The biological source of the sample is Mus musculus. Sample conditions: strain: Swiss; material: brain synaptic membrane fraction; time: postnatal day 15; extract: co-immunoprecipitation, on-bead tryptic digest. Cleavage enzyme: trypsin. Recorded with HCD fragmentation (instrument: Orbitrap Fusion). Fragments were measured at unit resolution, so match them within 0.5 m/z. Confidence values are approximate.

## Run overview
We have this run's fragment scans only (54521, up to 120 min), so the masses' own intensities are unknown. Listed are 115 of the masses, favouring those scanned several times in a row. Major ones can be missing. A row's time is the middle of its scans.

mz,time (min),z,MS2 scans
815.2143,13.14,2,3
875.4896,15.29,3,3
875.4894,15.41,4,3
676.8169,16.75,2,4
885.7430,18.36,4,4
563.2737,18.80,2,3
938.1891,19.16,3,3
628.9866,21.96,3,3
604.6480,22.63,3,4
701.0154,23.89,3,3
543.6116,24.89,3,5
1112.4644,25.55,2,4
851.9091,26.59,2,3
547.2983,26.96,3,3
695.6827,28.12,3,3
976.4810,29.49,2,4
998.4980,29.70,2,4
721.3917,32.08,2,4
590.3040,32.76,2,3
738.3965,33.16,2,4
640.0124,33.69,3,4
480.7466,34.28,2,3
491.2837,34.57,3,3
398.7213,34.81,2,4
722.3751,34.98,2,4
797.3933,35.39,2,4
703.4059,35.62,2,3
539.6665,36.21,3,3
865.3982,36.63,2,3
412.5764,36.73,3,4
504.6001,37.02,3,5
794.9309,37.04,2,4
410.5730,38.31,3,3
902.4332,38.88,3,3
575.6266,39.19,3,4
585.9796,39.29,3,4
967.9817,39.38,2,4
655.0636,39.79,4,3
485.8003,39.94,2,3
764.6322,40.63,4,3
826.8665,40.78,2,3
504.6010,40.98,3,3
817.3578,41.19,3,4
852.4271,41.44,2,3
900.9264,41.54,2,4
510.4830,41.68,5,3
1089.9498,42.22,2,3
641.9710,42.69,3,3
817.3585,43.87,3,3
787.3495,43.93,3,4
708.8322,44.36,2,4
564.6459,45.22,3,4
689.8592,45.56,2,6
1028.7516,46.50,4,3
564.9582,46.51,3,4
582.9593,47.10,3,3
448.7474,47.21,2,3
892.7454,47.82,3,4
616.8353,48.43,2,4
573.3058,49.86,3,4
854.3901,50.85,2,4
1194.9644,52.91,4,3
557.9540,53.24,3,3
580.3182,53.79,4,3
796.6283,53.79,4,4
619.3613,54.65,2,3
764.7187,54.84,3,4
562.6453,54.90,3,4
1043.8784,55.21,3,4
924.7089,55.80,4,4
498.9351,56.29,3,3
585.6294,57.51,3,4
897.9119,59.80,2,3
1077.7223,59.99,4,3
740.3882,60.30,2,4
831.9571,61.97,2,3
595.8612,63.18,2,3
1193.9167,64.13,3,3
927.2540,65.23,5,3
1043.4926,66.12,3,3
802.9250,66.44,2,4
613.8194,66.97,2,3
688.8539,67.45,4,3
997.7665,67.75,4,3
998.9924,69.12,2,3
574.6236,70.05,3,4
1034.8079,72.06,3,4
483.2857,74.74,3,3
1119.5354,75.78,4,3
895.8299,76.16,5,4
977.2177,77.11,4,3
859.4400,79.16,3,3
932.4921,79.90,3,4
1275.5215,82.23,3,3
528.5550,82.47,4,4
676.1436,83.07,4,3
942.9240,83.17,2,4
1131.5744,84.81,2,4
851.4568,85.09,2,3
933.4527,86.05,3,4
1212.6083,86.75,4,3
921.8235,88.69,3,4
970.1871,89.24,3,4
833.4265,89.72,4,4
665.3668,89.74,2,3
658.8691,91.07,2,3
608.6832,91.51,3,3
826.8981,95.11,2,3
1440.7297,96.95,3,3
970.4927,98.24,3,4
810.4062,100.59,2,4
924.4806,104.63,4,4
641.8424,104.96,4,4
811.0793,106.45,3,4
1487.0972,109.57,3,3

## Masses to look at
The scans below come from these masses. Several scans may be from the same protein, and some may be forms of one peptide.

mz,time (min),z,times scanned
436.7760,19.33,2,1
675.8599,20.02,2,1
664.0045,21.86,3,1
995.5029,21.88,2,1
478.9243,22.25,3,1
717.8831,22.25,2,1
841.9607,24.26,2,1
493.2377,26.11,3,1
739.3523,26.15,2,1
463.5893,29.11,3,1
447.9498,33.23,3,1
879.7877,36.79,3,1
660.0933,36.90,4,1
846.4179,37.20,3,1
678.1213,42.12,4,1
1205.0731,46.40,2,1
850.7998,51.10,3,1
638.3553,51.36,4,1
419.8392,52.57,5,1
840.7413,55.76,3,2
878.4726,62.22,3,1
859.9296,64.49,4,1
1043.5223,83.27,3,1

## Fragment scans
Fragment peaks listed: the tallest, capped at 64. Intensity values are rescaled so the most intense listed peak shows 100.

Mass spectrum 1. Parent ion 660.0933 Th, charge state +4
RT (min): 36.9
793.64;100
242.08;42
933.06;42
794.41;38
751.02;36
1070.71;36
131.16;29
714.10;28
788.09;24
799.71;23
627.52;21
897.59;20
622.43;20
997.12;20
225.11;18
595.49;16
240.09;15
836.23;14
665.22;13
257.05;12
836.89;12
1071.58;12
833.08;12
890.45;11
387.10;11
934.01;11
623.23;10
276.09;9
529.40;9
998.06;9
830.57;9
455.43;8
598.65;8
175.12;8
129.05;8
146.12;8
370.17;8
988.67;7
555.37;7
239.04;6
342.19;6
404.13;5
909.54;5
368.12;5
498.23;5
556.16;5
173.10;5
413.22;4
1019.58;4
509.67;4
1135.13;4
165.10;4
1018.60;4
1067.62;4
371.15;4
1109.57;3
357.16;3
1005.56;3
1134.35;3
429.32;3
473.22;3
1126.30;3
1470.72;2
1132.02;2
Best match: LQQQFQAESARLQAEHQDQLLR
Confidence: 0.99
Could also be: nothing close
From: Microtubule-associated tumor suppressor candidate 2 homolog (Mtus2, Q3UHD3)
Annotated peaks: 175.12 is y1, 225.11 is b2-17, 242.08 is b2, 342.19 is a3, 370.17 is b3, 387.10 is y6^2+ or b6^2+, 455.43 is y7^2+, 498.23 is b4, 529.40 is y4, 555.37 is y9^2+, 598.65 is y15^3+, 622.43 is y16^3+, 627.52 is b5-18 or y5-17, 665.22 is y17^3+, 714.10 is y18^3+, 751.02 is y19-18^3+, 793.64 is y20-18^3+, 799.71 is y20^3+, 833.08 is y14^2+, 897.59 is y15^2+, 909.54 is y7, 933.06 is y16^2+, 997.12 is y17^2+, 1070.71 is y18^2+, 1109.57 is y9

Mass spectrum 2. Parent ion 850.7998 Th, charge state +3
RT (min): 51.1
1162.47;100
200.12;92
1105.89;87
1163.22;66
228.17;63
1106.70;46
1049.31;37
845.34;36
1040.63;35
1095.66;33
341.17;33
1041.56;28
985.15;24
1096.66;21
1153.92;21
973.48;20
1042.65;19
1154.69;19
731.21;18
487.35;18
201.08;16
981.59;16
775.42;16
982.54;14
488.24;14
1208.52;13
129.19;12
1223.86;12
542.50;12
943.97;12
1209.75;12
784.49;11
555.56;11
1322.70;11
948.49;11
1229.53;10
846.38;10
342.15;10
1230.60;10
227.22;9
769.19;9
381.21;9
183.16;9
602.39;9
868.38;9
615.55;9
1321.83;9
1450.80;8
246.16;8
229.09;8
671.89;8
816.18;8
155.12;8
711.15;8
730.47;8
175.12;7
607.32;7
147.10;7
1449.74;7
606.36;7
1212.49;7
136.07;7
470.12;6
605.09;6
Best match: NIILEERIQVLQQQNEDLKAR
Confidence: 0.90
Could also be: nothing close
From: Microtubule-associated tumor suppressor candidate 2 homolog (Mtus2, Q3UHD3)
Annotated peaks: 175.12 is y1, 200.12 is a2, 228.17 is b2 or y2-18, 246.16 is y2, 341.17 is b3, 487.35 is y4, 555.56 is b9^2+, 602.39 is y5, 605.09 is b10^2+, 606.36 is y10-18^2+, 615.55 is y10^2+, 671.89 is y11^2+, 769.19 is b19^3+ or y19-18^3+, 775.42 is y19^3+, 845.34 is y7, 846.38 is y7 13C, 868.38 is b7, 973.48 is y8, 981.59 is b8, 1049.31 is y17^2+, 1105.89 is y18^2+, 1162.47 is y19^2+, 1212.49 is y10-17, 1229.53 is y10, 1230.60 is y10 13C, 1321.83 is b11, 1449.74 is b12

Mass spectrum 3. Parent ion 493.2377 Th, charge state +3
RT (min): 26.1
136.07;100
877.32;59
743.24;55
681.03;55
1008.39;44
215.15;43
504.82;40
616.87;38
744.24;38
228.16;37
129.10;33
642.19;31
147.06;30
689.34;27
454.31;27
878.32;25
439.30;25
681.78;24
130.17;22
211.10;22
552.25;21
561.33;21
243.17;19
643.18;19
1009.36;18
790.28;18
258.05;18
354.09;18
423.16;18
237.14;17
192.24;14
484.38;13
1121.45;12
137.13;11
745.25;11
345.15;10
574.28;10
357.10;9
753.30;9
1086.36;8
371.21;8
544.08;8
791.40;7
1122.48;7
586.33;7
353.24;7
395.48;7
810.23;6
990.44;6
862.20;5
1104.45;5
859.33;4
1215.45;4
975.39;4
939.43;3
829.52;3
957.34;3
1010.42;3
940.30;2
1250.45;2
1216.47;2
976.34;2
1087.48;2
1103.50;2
Best match: VQELMSTHEFEK
Confidence: 0.99
Could also be: nothing close
From: Microtubule-associated tumor suppressor candidate 2 homolog (Mtus2, Q3UHD3)
Annotated peaks: 129.10 is y1-18, 147.06 is y1, 211.10 is b2-17, 228.16 is b2, 258.05 is y2-18 or y6-18^3+, 345.15 is y5^2+ or b6^2+, 357.10 is b3, 423.16 is y3, 439.30 is y7^2+, 504.82 is y8^2+, 552.25 is y4, 561.33 is y9^2+, 616.87 is y10-18^2+, 689.34 is y5, 790.28 is y6, 791.40 is y6 13C, 859.33 is y7-18, 877.32 is y7, 878.32 is y7 13C, 990.44 is y8-18, 1008.39 is y8, 1009.36 is y8 13C, 1103.50 is y9-18, 1104.45 is y9-17, 1121.45 is y9, 1122.48 is y9 13C, 1250.45 is y10

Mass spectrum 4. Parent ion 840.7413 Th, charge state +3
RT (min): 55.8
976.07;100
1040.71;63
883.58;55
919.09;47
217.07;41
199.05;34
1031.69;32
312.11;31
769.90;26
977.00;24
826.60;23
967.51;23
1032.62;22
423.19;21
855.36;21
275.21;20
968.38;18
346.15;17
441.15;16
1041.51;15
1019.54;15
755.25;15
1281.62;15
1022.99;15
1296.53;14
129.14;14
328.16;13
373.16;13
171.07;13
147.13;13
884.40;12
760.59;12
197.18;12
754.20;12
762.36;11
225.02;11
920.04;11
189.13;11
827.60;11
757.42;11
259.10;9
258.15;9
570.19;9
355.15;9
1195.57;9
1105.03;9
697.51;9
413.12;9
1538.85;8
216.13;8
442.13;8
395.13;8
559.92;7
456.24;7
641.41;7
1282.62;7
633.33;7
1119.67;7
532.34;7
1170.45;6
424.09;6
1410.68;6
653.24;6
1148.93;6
Best match: (pyro)-QLSEENANLQEYVEKETQEKK
Confidence: 0.99
Could also be: nothing close
From: Microtubule-associated tumor suppressor candidate 2 homolog (Mtus2, Q3UHD3)
Annotated peaks: 147.13 is y1, 197.18 is a2, 225.02 is b2, 258.15 is y2-17, 275.21 is y2, 312.11 is b3, 413.12 is a4, 423.19 is b4-18, 441.15 is b4, 532.34 is y4, 559.92 is y9^2+, 570.19 is b5, 633.33 is y5, 641.41 is y10^2+, 755.25 is b7, 762.36 is y6, 769.90 is y12^2+, 826.60 is y13^2+, 883.58 is y14^2+, 919.09 is y15^2+, 976.07 is y16^2+, 1019.54 is y8, 1031.69 is y17-18^2+, 1040.71 is y17^2+, 1105.03 is y18^2+, 1148.93 is y19^2+, 1281.62 is y10, 1282.62 is y10 13C, 1410.68 is y11, 1538.85 is y12

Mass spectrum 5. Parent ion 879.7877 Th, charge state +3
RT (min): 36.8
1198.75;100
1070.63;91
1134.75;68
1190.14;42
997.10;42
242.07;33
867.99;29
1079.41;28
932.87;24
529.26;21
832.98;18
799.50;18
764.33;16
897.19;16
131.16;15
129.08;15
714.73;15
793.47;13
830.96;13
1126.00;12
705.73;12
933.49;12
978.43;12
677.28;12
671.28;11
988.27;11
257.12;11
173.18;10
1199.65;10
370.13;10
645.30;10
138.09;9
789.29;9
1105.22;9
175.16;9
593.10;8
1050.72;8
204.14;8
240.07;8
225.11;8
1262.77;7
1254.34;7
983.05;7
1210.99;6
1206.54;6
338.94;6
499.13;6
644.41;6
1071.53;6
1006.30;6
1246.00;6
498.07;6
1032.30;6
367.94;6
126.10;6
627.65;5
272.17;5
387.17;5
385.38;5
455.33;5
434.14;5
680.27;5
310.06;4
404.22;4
Same neutral mass as scan 1, at another charge and at about the same time. The peaks in common include that scan's y1, y4, y7^2+, y14^2+, y16^2+, y17^2+, y18^2+ and y20^3+.
Best match: LQQQFQAESARLQAEHQDQLLR
Confidence: 0.99
Could also be: nothing close
From: Microtubule-associated tumor suppressor candidate 2 homolog (Mtus2, Q3UHD3)
Annotated peaks: 175.16 is y1, 225.11 is b2-17, 242.07 is b2, 370.13 is b3, 455.33 is y7^2+, 498.07 is b4, 529.26 is y4, 645.30 is b5, 789.29 is y13^2+, 799.50 is y20^3+, 832.98 is y14^2+, 932.87 is y16^2+, 997.10 is y17^2+, 1070.63 is y18^2+, 1134.75 is y19^2+, 1198.75 is y20^2+, 1262.77 is y21^2+

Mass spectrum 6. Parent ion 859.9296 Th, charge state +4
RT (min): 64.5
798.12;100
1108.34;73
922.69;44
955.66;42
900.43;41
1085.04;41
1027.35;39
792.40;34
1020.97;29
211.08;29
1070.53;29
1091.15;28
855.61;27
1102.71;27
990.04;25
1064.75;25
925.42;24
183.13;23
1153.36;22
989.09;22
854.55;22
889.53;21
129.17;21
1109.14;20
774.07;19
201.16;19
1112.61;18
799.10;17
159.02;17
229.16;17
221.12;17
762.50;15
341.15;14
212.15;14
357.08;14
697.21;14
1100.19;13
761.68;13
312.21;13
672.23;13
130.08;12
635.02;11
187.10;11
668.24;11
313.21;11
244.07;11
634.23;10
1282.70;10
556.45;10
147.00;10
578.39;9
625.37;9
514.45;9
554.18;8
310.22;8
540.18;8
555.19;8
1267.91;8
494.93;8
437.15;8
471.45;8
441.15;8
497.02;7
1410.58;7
Best match: IDQNTVVTRQLSEENANLQEYVEKETQEK via the M+1 peak
Confidence: 0.80
Could also be: IDQNTVVTRQLSEEN(deam)ANLQEYVEKETQEK (prob. 0.10); IDQNTVVTRQLSEENAN(deam)LQEYVEKETQEK (prob. 0.05)
The 1 Da shift has two readings: isotope or deamidation.
From: Microtubule-associated tumor suppressor candidate 2 homolog (Mtus2, Q3UHD3)
Annotated peaks, taking the likeliest candidate: 147.00 is y1, 211.08 is b2-18, 229.16 is b2, 357.08 is b3, 437.15 is y7-18^2+, 514.45 is b9^2+, 554.18 is b5-18, 578.39 is b10^2+, 634.23 is y5, 635.02 is b11^2+, 762.50 is y12^2+ or y6, 889.53 is y22^3+, 900.43 is b16^2+, 922.69 is y23^3+, 955.66 is y24^3+, 989.09 is y25^3+, 1027.35 is b9 or y26^3+, 1108.34 is y28^3+, 1153.36 is y9, 1282.70 is y10 or y21^2+, 1410.58 is y11

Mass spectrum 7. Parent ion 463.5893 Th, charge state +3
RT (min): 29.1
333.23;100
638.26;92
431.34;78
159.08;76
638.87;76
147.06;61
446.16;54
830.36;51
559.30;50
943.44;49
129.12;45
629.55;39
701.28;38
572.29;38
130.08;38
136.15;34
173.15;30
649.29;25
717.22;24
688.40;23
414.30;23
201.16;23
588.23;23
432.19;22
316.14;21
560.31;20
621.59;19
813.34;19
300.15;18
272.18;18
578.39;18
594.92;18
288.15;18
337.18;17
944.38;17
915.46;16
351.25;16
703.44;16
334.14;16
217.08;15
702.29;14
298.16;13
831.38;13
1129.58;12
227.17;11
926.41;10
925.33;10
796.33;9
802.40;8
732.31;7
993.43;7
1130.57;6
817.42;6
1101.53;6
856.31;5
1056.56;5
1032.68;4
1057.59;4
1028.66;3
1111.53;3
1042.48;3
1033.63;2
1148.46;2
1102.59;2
Best match: LSRTNEELLWK
Confidence: 0.99
Could also be: nothing close
From: Microtubule-associated tumor suppressor candidate 2 homolog (Mtus2, Q3UHD3)
Annotated peaks: 129.12 is y1-18, 147.06 is y1, 159.08 is Imm-W, 173.15 is a2, 201.16 is b2, 316.14 is y2-17, 333.23 is y2, 351.25 is b6^2+, 446.16 is y3, 559.30 is y4, 560.31 is y4 13C, 572.29 is b5, 594.92 is y9^2+, 621.59 is b10^2+, 638.26 is y10^2+, 688.40 is y5, 701.28 is b6, 702.29 is b6 13C, 813.34 is b7-17, 817.42 is y6, 830.36 is b7, 831.38 is b7 13C, 926.41 is b8-17, 943.44 is b8, 944.38 is b8 13C, 1032.68 is y8, 1033.63 is y8 13C, 1056.56 is b9, 1057.59 is b9 13C

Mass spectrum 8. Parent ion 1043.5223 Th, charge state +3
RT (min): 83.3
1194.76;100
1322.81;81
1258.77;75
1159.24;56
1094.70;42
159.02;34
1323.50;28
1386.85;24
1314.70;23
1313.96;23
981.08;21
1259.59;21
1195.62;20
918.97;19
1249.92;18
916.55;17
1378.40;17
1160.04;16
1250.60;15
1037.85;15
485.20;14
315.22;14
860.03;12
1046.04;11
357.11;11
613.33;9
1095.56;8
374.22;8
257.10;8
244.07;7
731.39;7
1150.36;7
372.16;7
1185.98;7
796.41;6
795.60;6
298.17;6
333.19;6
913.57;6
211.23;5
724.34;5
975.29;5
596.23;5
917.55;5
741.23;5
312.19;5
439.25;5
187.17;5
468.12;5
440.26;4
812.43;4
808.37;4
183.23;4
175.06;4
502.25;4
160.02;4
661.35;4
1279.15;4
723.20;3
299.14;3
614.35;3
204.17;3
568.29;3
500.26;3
Best match: LGWQQQAEVQELQERLQQQFQAESAR
Confidence: 0.99
Could also be: nothing close
From: Microtubule-associated tumor suppressor candidate 2 homolog (Mtus2, Q3UHD3)
Annotated peaks: 159.02 is Imm-W, 175.06 is y1, 315.22 is y3-18, 333.19 is y3, 357.11 is b3, 468.12 is b4-17, 485.20 is b4, 596.23 is b5-17, 613.33 is b5, 614.35 is b5 13C, 661.35 is y6, 731.39 is y12^2+, 741.23 is b6, 808.37 is y7, 812.43 is b7, 860.03 is y14^2+, 916.55 is y15^2+, 918.97 is y23-18^3+, 981.08 is y16^2+, 1037.85 is parent-18^3+, 1094.70 is y18^2+, 1159.24 is y19^2+, 1194.76 is y20^2+, 1258.77 is y21^2+, 1313.96 is y22-18^2+ or y22-17^2+, 1322.81 is y22^2+, 1386.85 is y23^2+

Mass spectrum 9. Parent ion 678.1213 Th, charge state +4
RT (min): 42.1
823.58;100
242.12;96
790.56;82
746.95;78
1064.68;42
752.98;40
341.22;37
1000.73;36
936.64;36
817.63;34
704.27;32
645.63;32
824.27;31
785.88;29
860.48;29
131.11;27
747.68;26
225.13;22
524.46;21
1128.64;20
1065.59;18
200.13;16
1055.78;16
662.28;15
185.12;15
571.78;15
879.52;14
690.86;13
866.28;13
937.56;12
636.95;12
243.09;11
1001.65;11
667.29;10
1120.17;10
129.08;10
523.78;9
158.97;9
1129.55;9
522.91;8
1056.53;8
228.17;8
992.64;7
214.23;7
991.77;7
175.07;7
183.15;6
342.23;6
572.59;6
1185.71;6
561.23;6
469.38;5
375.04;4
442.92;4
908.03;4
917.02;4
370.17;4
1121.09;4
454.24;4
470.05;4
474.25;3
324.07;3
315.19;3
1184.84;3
Best match: IQVLQQQNEDLKARIDQNTVVTR
Confidence: 0.99
Could also be: nothing close
From: Microtubule-associated tumor suppressor candidate 2 homolog (Mtus2, Q3UHD3)
Annotated peaks: 175.07 is y1, 214.23 is a2, 225.13 is b2-17, 242.12 is b2, 324.07 is b3-17, 341.22 is b3, 375.04 is y3, 454.24 is b4, 474.25 is y4, 636.95 is y11^2+, 752.98 is y19^3+, 790.56 is y20^3+, 817.63 is y7, 823.58 is y21^3+, 866.28 is y22^3+, 879.52 is y15^2+, 936.64 is y16^2+, 1000.73 is y17^2+, 1055.78 is y18-18^2+, 1064.68 is y18^2+, 1128.64 is y19^2+

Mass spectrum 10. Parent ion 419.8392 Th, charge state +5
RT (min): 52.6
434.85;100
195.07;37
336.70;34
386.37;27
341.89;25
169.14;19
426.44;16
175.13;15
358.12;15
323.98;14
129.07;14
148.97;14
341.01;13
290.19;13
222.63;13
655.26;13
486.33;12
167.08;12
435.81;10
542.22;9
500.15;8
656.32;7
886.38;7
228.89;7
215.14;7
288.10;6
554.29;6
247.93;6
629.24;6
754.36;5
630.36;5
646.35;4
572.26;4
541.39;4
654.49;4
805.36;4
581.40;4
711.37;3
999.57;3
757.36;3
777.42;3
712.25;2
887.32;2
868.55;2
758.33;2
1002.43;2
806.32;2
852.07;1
Best match: GHYTIGKEIIDPVLDRIR
Confidence: 0.99
Could also be: nothing close
From: Tubulin alpha-4A chain (Tuba4a, P68368)
Annotated peaks: 167.08 is a2, 175.13 is y1, 195.07 is b2, 222.63 is y3^2+, 288.10 is y2, 336.70 is y5^2+, 358.12 is b3, 386.37 is y6^2+, 434.85 is y7^2+, 500.15 is b9^2+, 541.39 is y4-18, 542.22 is y4-17, 554.29 is b5-18, 572.26 is b5, 629.24 is b6, 655.26 is y5-17, 656.32 is y5-17 13C, 757.36 is b7, 868.55 is y7, 886.38 is b8, 887.32 is b8 13C, 999.57 is b9

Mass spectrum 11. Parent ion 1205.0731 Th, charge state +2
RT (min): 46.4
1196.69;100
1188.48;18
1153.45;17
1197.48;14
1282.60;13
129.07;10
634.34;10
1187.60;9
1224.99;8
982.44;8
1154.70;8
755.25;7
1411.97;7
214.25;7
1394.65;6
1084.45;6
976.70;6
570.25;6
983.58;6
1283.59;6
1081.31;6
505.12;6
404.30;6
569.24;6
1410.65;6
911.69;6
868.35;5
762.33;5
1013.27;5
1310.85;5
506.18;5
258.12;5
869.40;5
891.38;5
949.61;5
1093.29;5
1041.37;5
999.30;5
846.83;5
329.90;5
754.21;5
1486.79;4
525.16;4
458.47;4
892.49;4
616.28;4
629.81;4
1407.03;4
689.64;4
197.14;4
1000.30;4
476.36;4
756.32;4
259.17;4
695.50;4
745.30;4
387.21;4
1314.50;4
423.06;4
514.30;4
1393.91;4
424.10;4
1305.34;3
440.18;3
Best match: QLSEENANLQEYVEKETQEK
Confidence: 0.99
Could also be: nothing close
From: Microtubule-associated tumor suppressor candidate 2 homolog (Mtus2, Q3UHD3)
Annotated peaks: 129.07 is y1-18, 214.25 is a2, 258.12 is y2-18, 387.21 is y3-17, 404.30 is y3, 440.18 is b4-18, 505.12 is y4, 569.24 is b5-18, 570.25 is b5-17, 616.28 is y5-18, 634.34 is y5, 745.30 is y6-17, 754.21 is b7-18, 755.25 is b7-17, 756.32 is b7-17 13C, 762.33 is y6, 868.35 is b8-18, 891.38 is y7, 982.44 is b9-17, 983.58 is b9-17 13C, 999.30 is b9, 1084.45 is y18^2+, 1153.45 is y9, 1282.60 is y10, 1283.59 is y10 13C, 1410.65 is y11

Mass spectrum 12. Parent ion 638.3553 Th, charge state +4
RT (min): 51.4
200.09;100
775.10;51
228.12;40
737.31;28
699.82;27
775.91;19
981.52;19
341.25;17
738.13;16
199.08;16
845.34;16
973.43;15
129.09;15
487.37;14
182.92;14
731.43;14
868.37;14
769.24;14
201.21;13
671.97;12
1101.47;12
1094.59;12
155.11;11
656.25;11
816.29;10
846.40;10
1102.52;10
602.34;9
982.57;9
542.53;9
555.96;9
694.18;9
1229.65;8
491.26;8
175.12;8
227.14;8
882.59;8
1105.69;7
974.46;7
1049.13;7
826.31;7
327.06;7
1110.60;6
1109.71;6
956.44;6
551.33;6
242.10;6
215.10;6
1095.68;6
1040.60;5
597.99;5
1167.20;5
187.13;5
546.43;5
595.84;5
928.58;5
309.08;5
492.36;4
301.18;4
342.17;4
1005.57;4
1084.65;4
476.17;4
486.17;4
The same neutral mass as scan 2, in a different charge state and at about the same time. Shared peaks include that scan's y5, y7, y8, y10, y11^2+, y17^2+, y18^2+ and y19^3+.
Best match: NIILEERIQVLQQQNEDLKAR
Confidence: 0.99
Could also be: nothing close
From: Microtubule-associated tumor suppressor candidate 2 homolog (Mtus2, Q3UHD3)
Annotated peaks: 175.12 is y1, 200.09 is a2, 228.12 is b2, 341.25 is b3, 487.37 is y4, 491.26 is b8^2+, 551.33 is y9^2+, 595.84 is b10-18^2+, 602.34 is y5, 671.97 is y11^2+, 699.82 is y17^3+, 731.43 is y6, 769.24 is b19^3+ or y19-18^3+, 775.10 is y19^3+, 845.34 is y7, 846.40 is y7 13C, 868.37 is b7, 956.44 is y8-17, 973.43 is y8, 974.46 is y8 13C, 981.52 is b8, 982.57 is b8 13C, 1049.13 is y17^2+, 1101.47 is y9, 1102.52 is y9 13C, 1105.69 is y18^2+, 1109.71 is b9, 1229.65 is y10

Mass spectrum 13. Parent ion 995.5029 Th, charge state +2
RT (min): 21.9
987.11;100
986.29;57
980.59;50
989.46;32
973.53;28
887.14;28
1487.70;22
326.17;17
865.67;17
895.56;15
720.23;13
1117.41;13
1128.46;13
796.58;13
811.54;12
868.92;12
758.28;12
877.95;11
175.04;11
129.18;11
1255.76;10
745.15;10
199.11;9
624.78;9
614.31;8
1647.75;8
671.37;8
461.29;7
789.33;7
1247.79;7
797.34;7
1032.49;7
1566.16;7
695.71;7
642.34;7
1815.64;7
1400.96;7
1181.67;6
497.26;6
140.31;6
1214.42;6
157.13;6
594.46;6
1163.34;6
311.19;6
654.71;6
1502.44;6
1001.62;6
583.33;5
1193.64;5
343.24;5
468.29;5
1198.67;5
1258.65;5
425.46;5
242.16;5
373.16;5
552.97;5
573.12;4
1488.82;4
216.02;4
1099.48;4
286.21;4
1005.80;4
Best match: LSPTSPVYRGSSSGPSSPAR
Confidence: 0.99
Could also be: nothing close
From: Microtubule-associated tumor suppressor candidate 2 homolog (Mtus2, Q3UHD3)
Annotated peaks: 157.13 is y1-18, 175.04 is y1, 326.17 is y3-17, 343.24 is y3, 468.29 is b5-18, 583.33 is b6, 614.31 is y6, 654.71 is y13^2+, 671.37 is y7, 758.28 is y8, 796.58 is y16^2+, 895.56 is y18^2+, 973.53 is a9, 986.29 is parent-18^2+, 989.46 is y11, 1001.62 is b9, 1128.46 is b11-17 or y12-17, 1214.42 is b12-18, 1487.70 is y15-17, 1488.82 is y15-17 13C, 1647.75 is b17

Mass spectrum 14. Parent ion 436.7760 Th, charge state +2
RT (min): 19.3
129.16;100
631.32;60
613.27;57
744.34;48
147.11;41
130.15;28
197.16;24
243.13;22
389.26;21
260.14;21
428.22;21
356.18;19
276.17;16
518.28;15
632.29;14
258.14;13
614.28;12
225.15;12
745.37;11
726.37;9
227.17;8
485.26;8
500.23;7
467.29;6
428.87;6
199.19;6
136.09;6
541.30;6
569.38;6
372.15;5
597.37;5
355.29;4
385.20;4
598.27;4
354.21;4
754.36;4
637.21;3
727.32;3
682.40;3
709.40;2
Best match: KIIELEK
Confidence: 0.85
Could also be: KLLELEK (prob. 0.10)
These differ only by I and L, which have the same mass.
From: Microtubule-associated tumor suppressor candidate 2 homolog (Mtus2, Q3UHD3) (or a close relative)
Annotated peaks, taking the likeliest candidate: 129.16 is y1-18, 147.11 is y1, 225.15 is b2-17, 258.14 is y2-18, 260.14 is y4^2+, 276.17 is y2, 355.29 is b3, 372.15 is y3-17, 389.26 is y3, 467.29 is b4-17, 500.23 is y4-18, 518.28 is y4, 569.38 is a5, 597.37 is b5, 631.32 is y5, 632.29 is y5 13C, 709.40 is b6-17, 726.37 is b6, 744.34 is y6, 745.37 is y6 13C

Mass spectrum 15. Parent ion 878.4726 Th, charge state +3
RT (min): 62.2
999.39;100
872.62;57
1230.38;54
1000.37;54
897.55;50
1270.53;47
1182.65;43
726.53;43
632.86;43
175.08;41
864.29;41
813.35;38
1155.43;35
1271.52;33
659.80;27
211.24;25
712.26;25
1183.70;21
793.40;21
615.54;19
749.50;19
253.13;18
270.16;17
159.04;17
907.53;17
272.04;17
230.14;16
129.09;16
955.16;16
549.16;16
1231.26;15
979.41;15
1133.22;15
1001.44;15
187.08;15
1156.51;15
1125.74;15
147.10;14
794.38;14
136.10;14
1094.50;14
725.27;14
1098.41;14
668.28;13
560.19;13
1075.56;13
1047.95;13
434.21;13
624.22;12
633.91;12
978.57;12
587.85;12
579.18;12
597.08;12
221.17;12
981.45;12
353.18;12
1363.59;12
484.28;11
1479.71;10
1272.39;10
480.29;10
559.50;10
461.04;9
Best match: LRLTLQDQVDTLTFQSQSLRDR
Confidence: 0.99
Could also be: nothing close
From: Microtubule-associated tumor suppressor candidate 2 homolog (Mtus2, Q3UHD3)
Annotated peaks: 175.08 is y1, 253.13 is b2-17, 270.16 is b2, 272.04 is y2-18, 484.28 is b4, 559.50 is y4, 725.27 is b6, 726.53 is y12^2+, 749.50 is b13^2+, 872.62 is parent-18^3+, 897.55 is y15^2+, 955.16 is y16^2+, 1075.56 is y18^2+, 1094.50 is b19^2+, 1182.65 is b10 or y20^2+, 1230.38 is b21^2+, 1479.71 is b13-18

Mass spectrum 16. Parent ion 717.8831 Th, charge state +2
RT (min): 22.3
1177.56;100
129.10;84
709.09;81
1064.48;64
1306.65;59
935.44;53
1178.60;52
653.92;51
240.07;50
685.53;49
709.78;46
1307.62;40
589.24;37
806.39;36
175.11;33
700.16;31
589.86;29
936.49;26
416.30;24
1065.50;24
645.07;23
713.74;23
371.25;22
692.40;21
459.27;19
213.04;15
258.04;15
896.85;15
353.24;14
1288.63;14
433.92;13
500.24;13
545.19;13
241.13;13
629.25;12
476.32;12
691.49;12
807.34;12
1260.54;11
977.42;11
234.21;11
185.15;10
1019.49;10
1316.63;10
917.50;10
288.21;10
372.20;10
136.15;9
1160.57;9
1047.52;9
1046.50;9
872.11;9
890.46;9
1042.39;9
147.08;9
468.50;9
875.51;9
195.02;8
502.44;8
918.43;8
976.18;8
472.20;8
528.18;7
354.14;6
Best match: KELEENFEKLR
Confidence: 0.99
Could also be: nothing close
From: Microtubule-associated tumor suppressor candidate 2 homolog (Mtus2, Q3UHD3)
Annotated peaks: 175.11 is y1, 240.07 is b2-18, 258.04 is b2, 288.21 is y2, 353.24 is b3-18, 371.25 is b3, 416.30 is y3, 468.50 is y7^2+, 472.20 is a4, 500.24 is b4, 528.18 is y4-17, 545.19 is y4, 589.24 is y9^2+, 629.25 is b5, 653.92 is y10^2+, 692.40 is y5, 709.09 is parent-18^2+, 709.78 is parent-17^2+, 806.39 is y6, 807.34 is y6 13C, 890.46 is b7, 917.50 is y7-18, 935.44 is y7, 936.49 is y7 13C, 1019.49 is b8, 1046.50 is y8-18, 1047.52 is y8-17, 1064.48 is y8, 1065.50 is y8 13C, 1160.57 is y9-17, 1177.56 is y9, 1178.60 is y9 13C, 1260.54 is b10, 1288.63 is y10-18, 1306.65 is y10, 1307.62 is y10 13C

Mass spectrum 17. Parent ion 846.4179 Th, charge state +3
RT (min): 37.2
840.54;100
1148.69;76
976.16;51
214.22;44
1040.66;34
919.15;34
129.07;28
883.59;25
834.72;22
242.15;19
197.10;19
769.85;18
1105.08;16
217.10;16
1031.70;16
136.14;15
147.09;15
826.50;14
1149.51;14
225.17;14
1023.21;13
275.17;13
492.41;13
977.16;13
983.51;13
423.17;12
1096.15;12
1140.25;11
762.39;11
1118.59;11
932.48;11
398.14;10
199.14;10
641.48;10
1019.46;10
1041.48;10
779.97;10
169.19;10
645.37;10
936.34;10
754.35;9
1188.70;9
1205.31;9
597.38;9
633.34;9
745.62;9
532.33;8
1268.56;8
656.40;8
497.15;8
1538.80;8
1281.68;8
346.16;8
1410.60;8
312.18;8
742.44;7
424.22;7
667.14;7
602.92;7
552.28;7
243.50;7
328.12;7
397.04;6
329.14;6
Against scan 4, this peptide measures about 17.03 Da heavier. Shared peaks include that scan's y12^2+, y13^2+, y14^2+, y15^2+, y16^2+, y17^2+, y18^2+ and y19^2+. Shifted by that mass: that scan's b2 to 242.15.
Best match: QLSEENANLQEYVEKETQEKK
Confidence: 0.99
Could also be: nothing close
From: Microtubule-associated tumor suppressor candidate 2 homolog (Mtus2, Q3UHD3)
Annotated peaks: 129.07 is y1-18, 136.14 is Imm-Y, 147.09 is y1, 214.22 is a2, 225.17 is b2-17, 242.15 is b2, 275.17 is y2, 312.18 is b3-17, 532.33 is y4, 633.34 is y5, 641.48 is y10^2+, 754.35 is b7-18, 762.39 is y6, 769.85 is y12^2+, 826.50 is y13^2+, 840.54 is parent-18^3+, 883.59 is y14^2+, 919.15 is y15^2+, 976.16 is y16^2+, 1019.46 is y8, 1031.70 is y17-18^2+, 1040.66 is y17^2+, 1096.15 is y18-18^2+, 1105.08 is y18^2+, 1118.59 is y9, 1148.69 is y19^2+, 1205.31 is y20^2+, 1281.68 is y10, 1410.60 is y11, 1538.80 is y12

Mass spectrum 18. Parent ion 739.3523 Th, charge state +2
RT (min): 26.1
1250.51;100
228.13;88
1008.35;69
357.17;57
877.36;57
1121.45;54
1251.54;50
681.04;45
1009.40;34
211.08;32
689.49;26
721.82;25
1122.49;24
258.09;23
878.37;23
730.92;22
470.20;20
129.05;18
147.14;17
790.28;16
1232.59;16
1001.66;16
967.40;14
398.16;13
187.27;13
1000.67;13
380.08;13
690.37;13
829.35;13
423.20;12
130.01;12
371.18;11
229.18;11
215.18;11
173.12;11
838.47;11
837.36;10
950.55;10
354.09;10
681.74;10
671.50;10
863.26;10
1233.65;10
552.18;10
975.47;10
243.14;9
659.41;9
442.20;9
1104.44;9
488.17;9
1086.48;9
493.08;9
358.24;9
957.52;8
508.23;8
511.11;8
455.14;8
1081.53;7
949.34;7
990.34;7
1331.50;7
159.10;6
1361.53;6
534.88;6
Same neutral mass as scan 3, at another charge and at about the same time. The peaks in common include that scan's y1, y3, y4, y6, y7, y8, y9 and y10.
Best match: VQELMSTHEFEK
Confidence: 0.99
Could also be: nothing close
From: Microtubule-associated tumor suppressor candidate 2 homolog (Mtus2, Q3UHD3)
Annotated peaks: 129.05 is y1-18, 147.14 is y1, 211.08 is b2-17, 228.13 is b2, 258.09 is y2-18, 357.17 is b3, 358.24 is b3 13C, 423.20 is y3, 442.20 is a4, 470.20 is b4, 552.18 is y4, 790.28 is y6, 877.36 is y7, 878.37 is y7 13C, 990.34 is y8-18, 1008.35 is y8, 1009.40 is y8 13C, 1104.44 is y9-17, 1121.45 is y9, 1122.49 is y9 13C, 1250.51 is y10, 1251.54 is y10 13C, 1331.50 is b11, 1361.53 is y11-17

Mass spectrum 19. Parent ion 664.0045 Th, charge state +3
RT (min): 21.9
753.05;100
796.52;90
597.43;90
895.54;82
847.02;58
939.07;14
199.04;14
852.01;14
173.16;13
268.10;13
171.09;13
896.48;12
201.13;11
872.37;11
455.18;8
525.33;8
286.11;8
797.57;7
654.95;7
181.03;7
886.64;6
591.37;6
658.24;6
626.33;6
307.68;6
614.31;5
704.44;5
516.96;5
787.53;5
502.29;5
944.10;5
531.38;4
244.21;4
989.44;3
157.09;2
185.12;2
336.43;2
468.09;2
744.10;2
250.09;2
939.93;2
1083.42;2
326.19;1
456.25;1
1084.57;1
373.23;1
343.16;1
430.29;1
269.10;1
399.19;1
Same neutral mass as scan 13, in a different charge state and at about the same time. Shared peaks include that scan's y3, y6, y11, y13^2+, y16^2+ and y18^2+.
Best match: LSPTSPVYRGSSSGPSSPAR
Confidence: 0.99
Could also be: nothing close
From: Microtubule-associated tumor suppressor candidate 2 homolog (Mtus2, Q3UHD3)
Annotated peaks: 157.09 is y1-18, 173.16 is a2, 201.13 is b2, 307.68 is y6^2+, 336.43 is y7^2+, 343.16 is y3, 399.19 is b4, 430.29 is y4, 525.33 is y16-18^3+, 531.38 is y16^3+, 597.43 is y18^3+, 614.31 is y6, 654.95 is y13^2+, 658.24 is parent-18^3+, 704.44 is y14^2+, 753.05 is y15^2+, 787.53 is y16-18^2+, 796.52 is y16^2+, 847.02 is y17^2+, 886.64 is y18-18^2+, 895.54 is y18^2+, 939.07 is y19^2+, 989.44 is y11

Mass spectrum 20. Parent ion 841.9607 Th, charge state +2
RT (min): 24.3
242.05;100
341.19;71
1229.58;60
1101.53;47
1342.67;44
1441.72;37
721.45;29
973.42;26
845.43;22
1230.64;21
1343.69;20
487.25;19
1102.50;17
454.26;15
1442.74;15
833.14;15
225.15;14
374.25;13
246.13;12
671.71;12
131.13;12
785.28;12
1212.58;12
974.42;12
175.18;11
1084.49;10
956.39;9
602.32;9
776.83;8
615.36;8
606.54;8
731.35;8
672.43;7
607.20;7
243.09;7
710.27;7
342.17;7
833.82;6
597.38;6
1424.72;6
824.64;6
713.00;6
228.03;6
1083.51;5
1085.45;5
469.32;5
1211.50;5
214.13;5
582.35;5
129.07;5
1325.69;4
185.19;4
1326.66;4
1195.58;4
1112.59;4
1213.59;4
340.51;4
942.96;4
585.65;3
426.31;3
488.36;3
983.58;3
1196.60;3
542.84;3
Against scan 2, the neutral mass is about 867.47 Da lighter. The peaks in common include that scan's y1, y2, y5, y7, y8, y10, y10^2+ and y11^2+. Moved by the same mass: that scan's b11 to 454.26 (b4 here), b12 to 582.35 (b5 here).
Best match: IQVLQQQNEDLKAR
Confidence: 0.99
Could also be: nothing close
From: Microtubule-associated tumor suppressor candidate 2 homolog (Mtus2, Q3UHD3)
Annotated peaks: 175.18 is y1, 214.13 is a2, 225.15 is b2-17, 228.03 is y2-18, 242.05 is b2, 246.13 is y2, 341.19 is b3, 374.25 is y3, 426.31 is a4, 454.26 is b4, 469.32 is y4-18, 487.25 is y4 or y8^2+, 582.35 is b5, 602.32 is y5, 615.36 is y10^2+, 671.71 is y11^2+, 721.45 is y12^2+, 731.35 is y6, 785.28 is y13^2+, 833.14 is parent-18^2+, 845.43 is y7, 956.39 is y8-17, 973.42 is y8, 974.42 is y8 13C, 1083.51 is y9-18, 1084.49 is y9-17, 1085.45 is y9-17 13C, 1101.53 is y9, 1102.50 is y9 13C, 1196.60 is b10, 1211.50 is y10-18, 1212.58 is y10-17, 1213.59 is y10-17 13C, 1229.58 is y10, 1230.64 is y10 13C, 1325.69 is y11-17, 1326.66 is y11-17 13C, 1342.67 is y11, 1343.69 is y11 13C, 1424.72 is y12-17, 1441.72 is y12, 1442.74 is y12 13C

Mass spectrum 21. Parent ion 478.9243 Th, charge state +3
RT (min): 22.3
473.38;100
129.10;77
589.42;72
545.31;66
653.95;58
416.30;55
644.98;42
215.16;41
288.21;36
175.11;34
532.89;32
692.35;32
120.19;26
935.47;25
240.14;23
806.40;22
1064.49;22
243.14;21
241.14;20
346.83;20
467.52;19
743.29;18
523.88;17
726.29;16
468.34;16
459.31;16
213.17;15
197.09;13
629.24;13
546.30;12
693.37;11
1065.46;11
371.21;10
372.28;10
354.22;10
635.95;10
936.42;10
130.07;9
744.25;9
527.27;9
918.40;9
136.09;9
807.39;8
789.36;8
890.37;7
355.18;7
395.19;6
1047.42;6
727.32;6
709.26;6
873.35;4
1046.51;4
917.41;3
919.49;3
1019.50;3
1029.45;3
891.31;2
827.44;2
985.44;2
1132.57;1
Same neutral mass as scan 16, in a different charge state and at about the same time. The peaks in common include scan 16's y3, y4, y5, y6, y7, y8, y9^2+ and y10^2+.
Best match: KELEENFEKLR
Confidence: 0.99
Could also be: nothing close
From: Microtubule-associated tumor suppressor candidate 2 homolog (Mtus2, Q3UHD3)
Annotated peaks: 120.19 is Imm-F, 175.11 is y1, 240.14 is b2-18, 288.21 is y2, 346.83 is y5^2+, 354.22 is b3-17, 371.21 is b3, 416.30 is y3, 459.31 is y7-18^2+, 523.88 is y8-18^2+, 527.27 is y4-18, 532.89 is y8^2+, 545.31 is y4, 546.30 is y4 13C, 589.42 is y9^2+, 629.24 is b5, 644.98 is y10-18^2+, 653.95 is y10^2+, 692.35 is y5, 693.37 is y5 13C, 726.29 is b6-17, 727.32 is b6-17 13C, 743.29 is b6, 744.25 is b6 13C, 789.36 is y6-17, 806.40 is y6, 807.39 is y6 13C, 873.35 is b7-17, 890.37 is b7, 891.31 is b7 13C, 917.41 is y7-18, 918.40 is y7-17, 919.49 is y7-17 13C, 935.47 is y7, 936.42 is y7 13C, 1019.50 is b8, 1046.51 is y8-18, 1047.42 is y8-17, 1064.49 is y8, 1065.46 is y8 13C

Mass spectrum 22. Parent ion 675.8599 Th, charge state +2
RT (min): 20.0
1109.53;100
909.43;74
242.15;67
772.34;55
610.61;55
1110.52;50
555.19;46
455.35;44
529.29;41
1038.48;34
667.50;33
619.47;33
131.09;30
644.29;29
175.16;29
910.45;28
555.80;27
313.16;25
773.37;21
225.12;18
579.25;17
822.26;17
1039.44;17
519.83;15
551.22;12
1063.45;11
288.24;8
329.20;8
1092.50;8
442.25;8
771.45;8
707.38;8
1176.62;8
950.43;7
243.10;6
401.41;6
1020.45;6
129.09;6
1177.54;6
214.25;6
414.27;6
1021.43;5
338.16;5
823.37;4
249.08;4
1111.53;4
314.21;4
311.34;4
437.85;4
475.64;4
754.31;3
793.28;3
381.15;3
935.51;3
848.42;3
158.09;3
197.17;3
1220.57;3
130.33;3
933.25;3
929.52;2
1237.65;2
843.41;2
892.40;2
Relative to scan 5, the neutral mass is about 1286.64 Da lighter. Recurring here: scan 5's b2, y1, y4 and y7^2+. Moved by the same mass, divided by the ion's charge: scan 5's y20^2+ to 555.19 (y9^2+ here), y21^2+ to 619.47 (y10^2+ here).
Best match: LQAEHQDQLLR
Confidence: 0.99
Could also be: nothing close
From: Microtubule-associated tumor suppressor candidate 2 homolog (Mtus2, Q3UHD3)
Annotated peaks: 158.09 is y1-17, 175.16 is y1, 214.25 is a2, 225.12 is b2-17, 242.15 is b2, 288.24 is y2, 313.16 is b3, 401.41 is y3, 414.27 is a4, 442.25 is b4, 455.35 is y7^2+, 475.64 is b8^2+, 519.83 is y8^2+, 529.29 is y4, 551.22 is a5, 555.19 is y9^2+, 579.25 is b5, 619.47 is y10^2+, 644.29 is y5, 707.38 is b6, 754.31 is y6-18, 772.34 is y6, 773.37 is y6 13C, 822.26 is b7, 823.37 is b7 13C, 892.40 is y7-17, 909.43 is y7, 910.45 is y7 13C, 950.43 is b8, 1020.45 is y8-18, 1038.48 is y8, 1039.44 is y8 13C, 1063.45 is b9, 1092.50 is y9-17, 1109.53 is y9, 1110.52 is y9 13C, 1176.62 is b10, 1177.54 is b10 13C, 1220.57 is y10-17, 1237.65 is y10

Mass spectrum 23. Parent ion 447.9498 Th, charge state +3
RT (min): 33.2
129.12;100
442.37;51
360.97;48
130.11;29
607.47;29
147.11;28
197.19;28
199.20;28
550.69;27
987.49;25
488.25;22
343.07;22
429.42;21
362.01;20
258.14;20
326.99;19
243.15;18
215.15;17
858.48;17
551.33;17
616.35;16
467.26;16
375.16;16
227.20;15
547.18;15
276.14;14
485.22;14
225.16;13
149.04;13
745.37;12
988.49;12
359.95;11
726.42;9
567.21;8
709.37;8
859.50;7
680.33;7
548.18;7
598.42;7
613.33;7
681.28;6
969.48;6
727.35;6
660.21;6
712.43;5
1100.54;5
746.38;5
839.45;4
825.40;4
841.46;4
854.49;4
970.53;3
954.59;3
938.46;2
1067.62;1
Relative to scan 14, this peptide measures about 469.29 Da heavier. Shared peaks include that scan's b6, y1 and y2. Moved by the same mass: scan 14's y3 to 858.48 (y7 here), y4 to 987.49 (y8 here), y5 to 1100.54 (y9 here).
Best match: KIIELEKLVEK
Confidence: 0.99
Could also be: nothing close
From: Microtubule-associated tumor suppressor candidate 2 homolog (Mtus2, Q3UHD3)
Annotated peaks: 129.12 is y1-18, 147.11 is y1, 225.16 is b2-17, 243.15 is b4^2+ or y6-18^3+, 258.14 is y2-18, 276.14 is y2, 375.16 is y3, 467.26 is b4-17, 485.22 is y8-18^2+, 488.25 is y4, 550.69 is y9^2+, 607.47 is y10^2+, 616.35 is y5, 709.37 is b6-17, 726.42 is b6, 745.37 is y6, 746.38 is y6 13C, 841.46 is y7-17, 854.49 is b7, 858.48 is y7, 859.50 is y7 13C, 969.48 is y8-18, 987.49 is y8, 988.49 is y8 13C, 1100.54 is y9

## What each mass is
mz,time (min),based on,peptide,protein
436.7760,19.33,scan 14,KIIELEK,Mtus2 (or a close relative)
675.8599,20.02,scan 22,LQAEHQDQLLR,Mtus2
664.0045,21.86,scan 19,LSPTSPVYRGSSSGPSSPAR,Mtus2
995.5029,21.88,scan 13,LSPTSPVYRGSSSGPSSPAR,Mtus2
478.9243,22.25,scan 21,KELEENFEKLR,Mtus2
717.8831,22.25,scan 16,KELEENFEKLR,Mtus2
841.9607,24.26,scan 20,IQVLQQQNEDLKAR,Mtus2
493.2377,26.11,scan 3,VQELMSTHEFEK,Mtus2
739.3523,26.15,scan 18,VQELMSTHEFEK,Mtus2
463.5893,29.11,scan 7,LSRTNEELLWK,Mtus2
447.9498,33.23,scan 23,KIIELEKLVEK,Mtus2
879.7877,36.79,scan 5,LQQQFQAESARLQAEHQDQLLR,Mtus2
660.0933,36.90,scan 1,LQQQFQAESARLQAEHQDQLLR,Mtus2
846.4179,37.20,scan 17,QLSEENANLQEYVEKETQEKK,Mtus2
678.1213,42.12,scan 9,IQVLQQQNEDLKARIDQNTVVTR,Mtus2
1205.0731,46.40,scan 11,QLSEENANLQEYVEKETQEK,Mtus2
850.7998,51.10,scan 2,NIILEERIQVLQQQNEDLKAR,Mtus2
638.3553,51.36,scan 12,NIILEERIQVLQQQNEDLKAR,Mtus2
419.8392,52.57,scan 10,GHYTIGKEIIDPVLDRIR,Tuba4a
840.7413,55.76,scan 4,(pyro)-QLSEENANLQEYVEKETQEKK,Mtus2
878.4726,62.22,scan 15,LRLTLQDQVDTLTFQSQSLRDR,Mtus2
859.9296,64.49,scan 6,IDQNTVVTRQLSEENANLQEYVEKETQEK via the M+1 peak (uncertain),Mtus2
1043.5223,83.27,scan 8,LGWQQQAEVQELQERLQQQFQAESAR,Mtus2

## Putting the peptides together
- Scans 1, 2, 3, 4, 5, 6, 7, 8, 9, 11, 12, 13, 14, 15, 16, 17, 18, 19, 20, 21, 22 and 23: 16 peptides of Microtubule-associated tumor suppressor candidate 2 homolog (Mtus2, Q3UHD3). These scans cover residues 1073-1109, 1151-1193, 1243-1304, 1306-1316 and 1328-1347 of its 1353 residues. 1 of the peptides could also come from a close relative.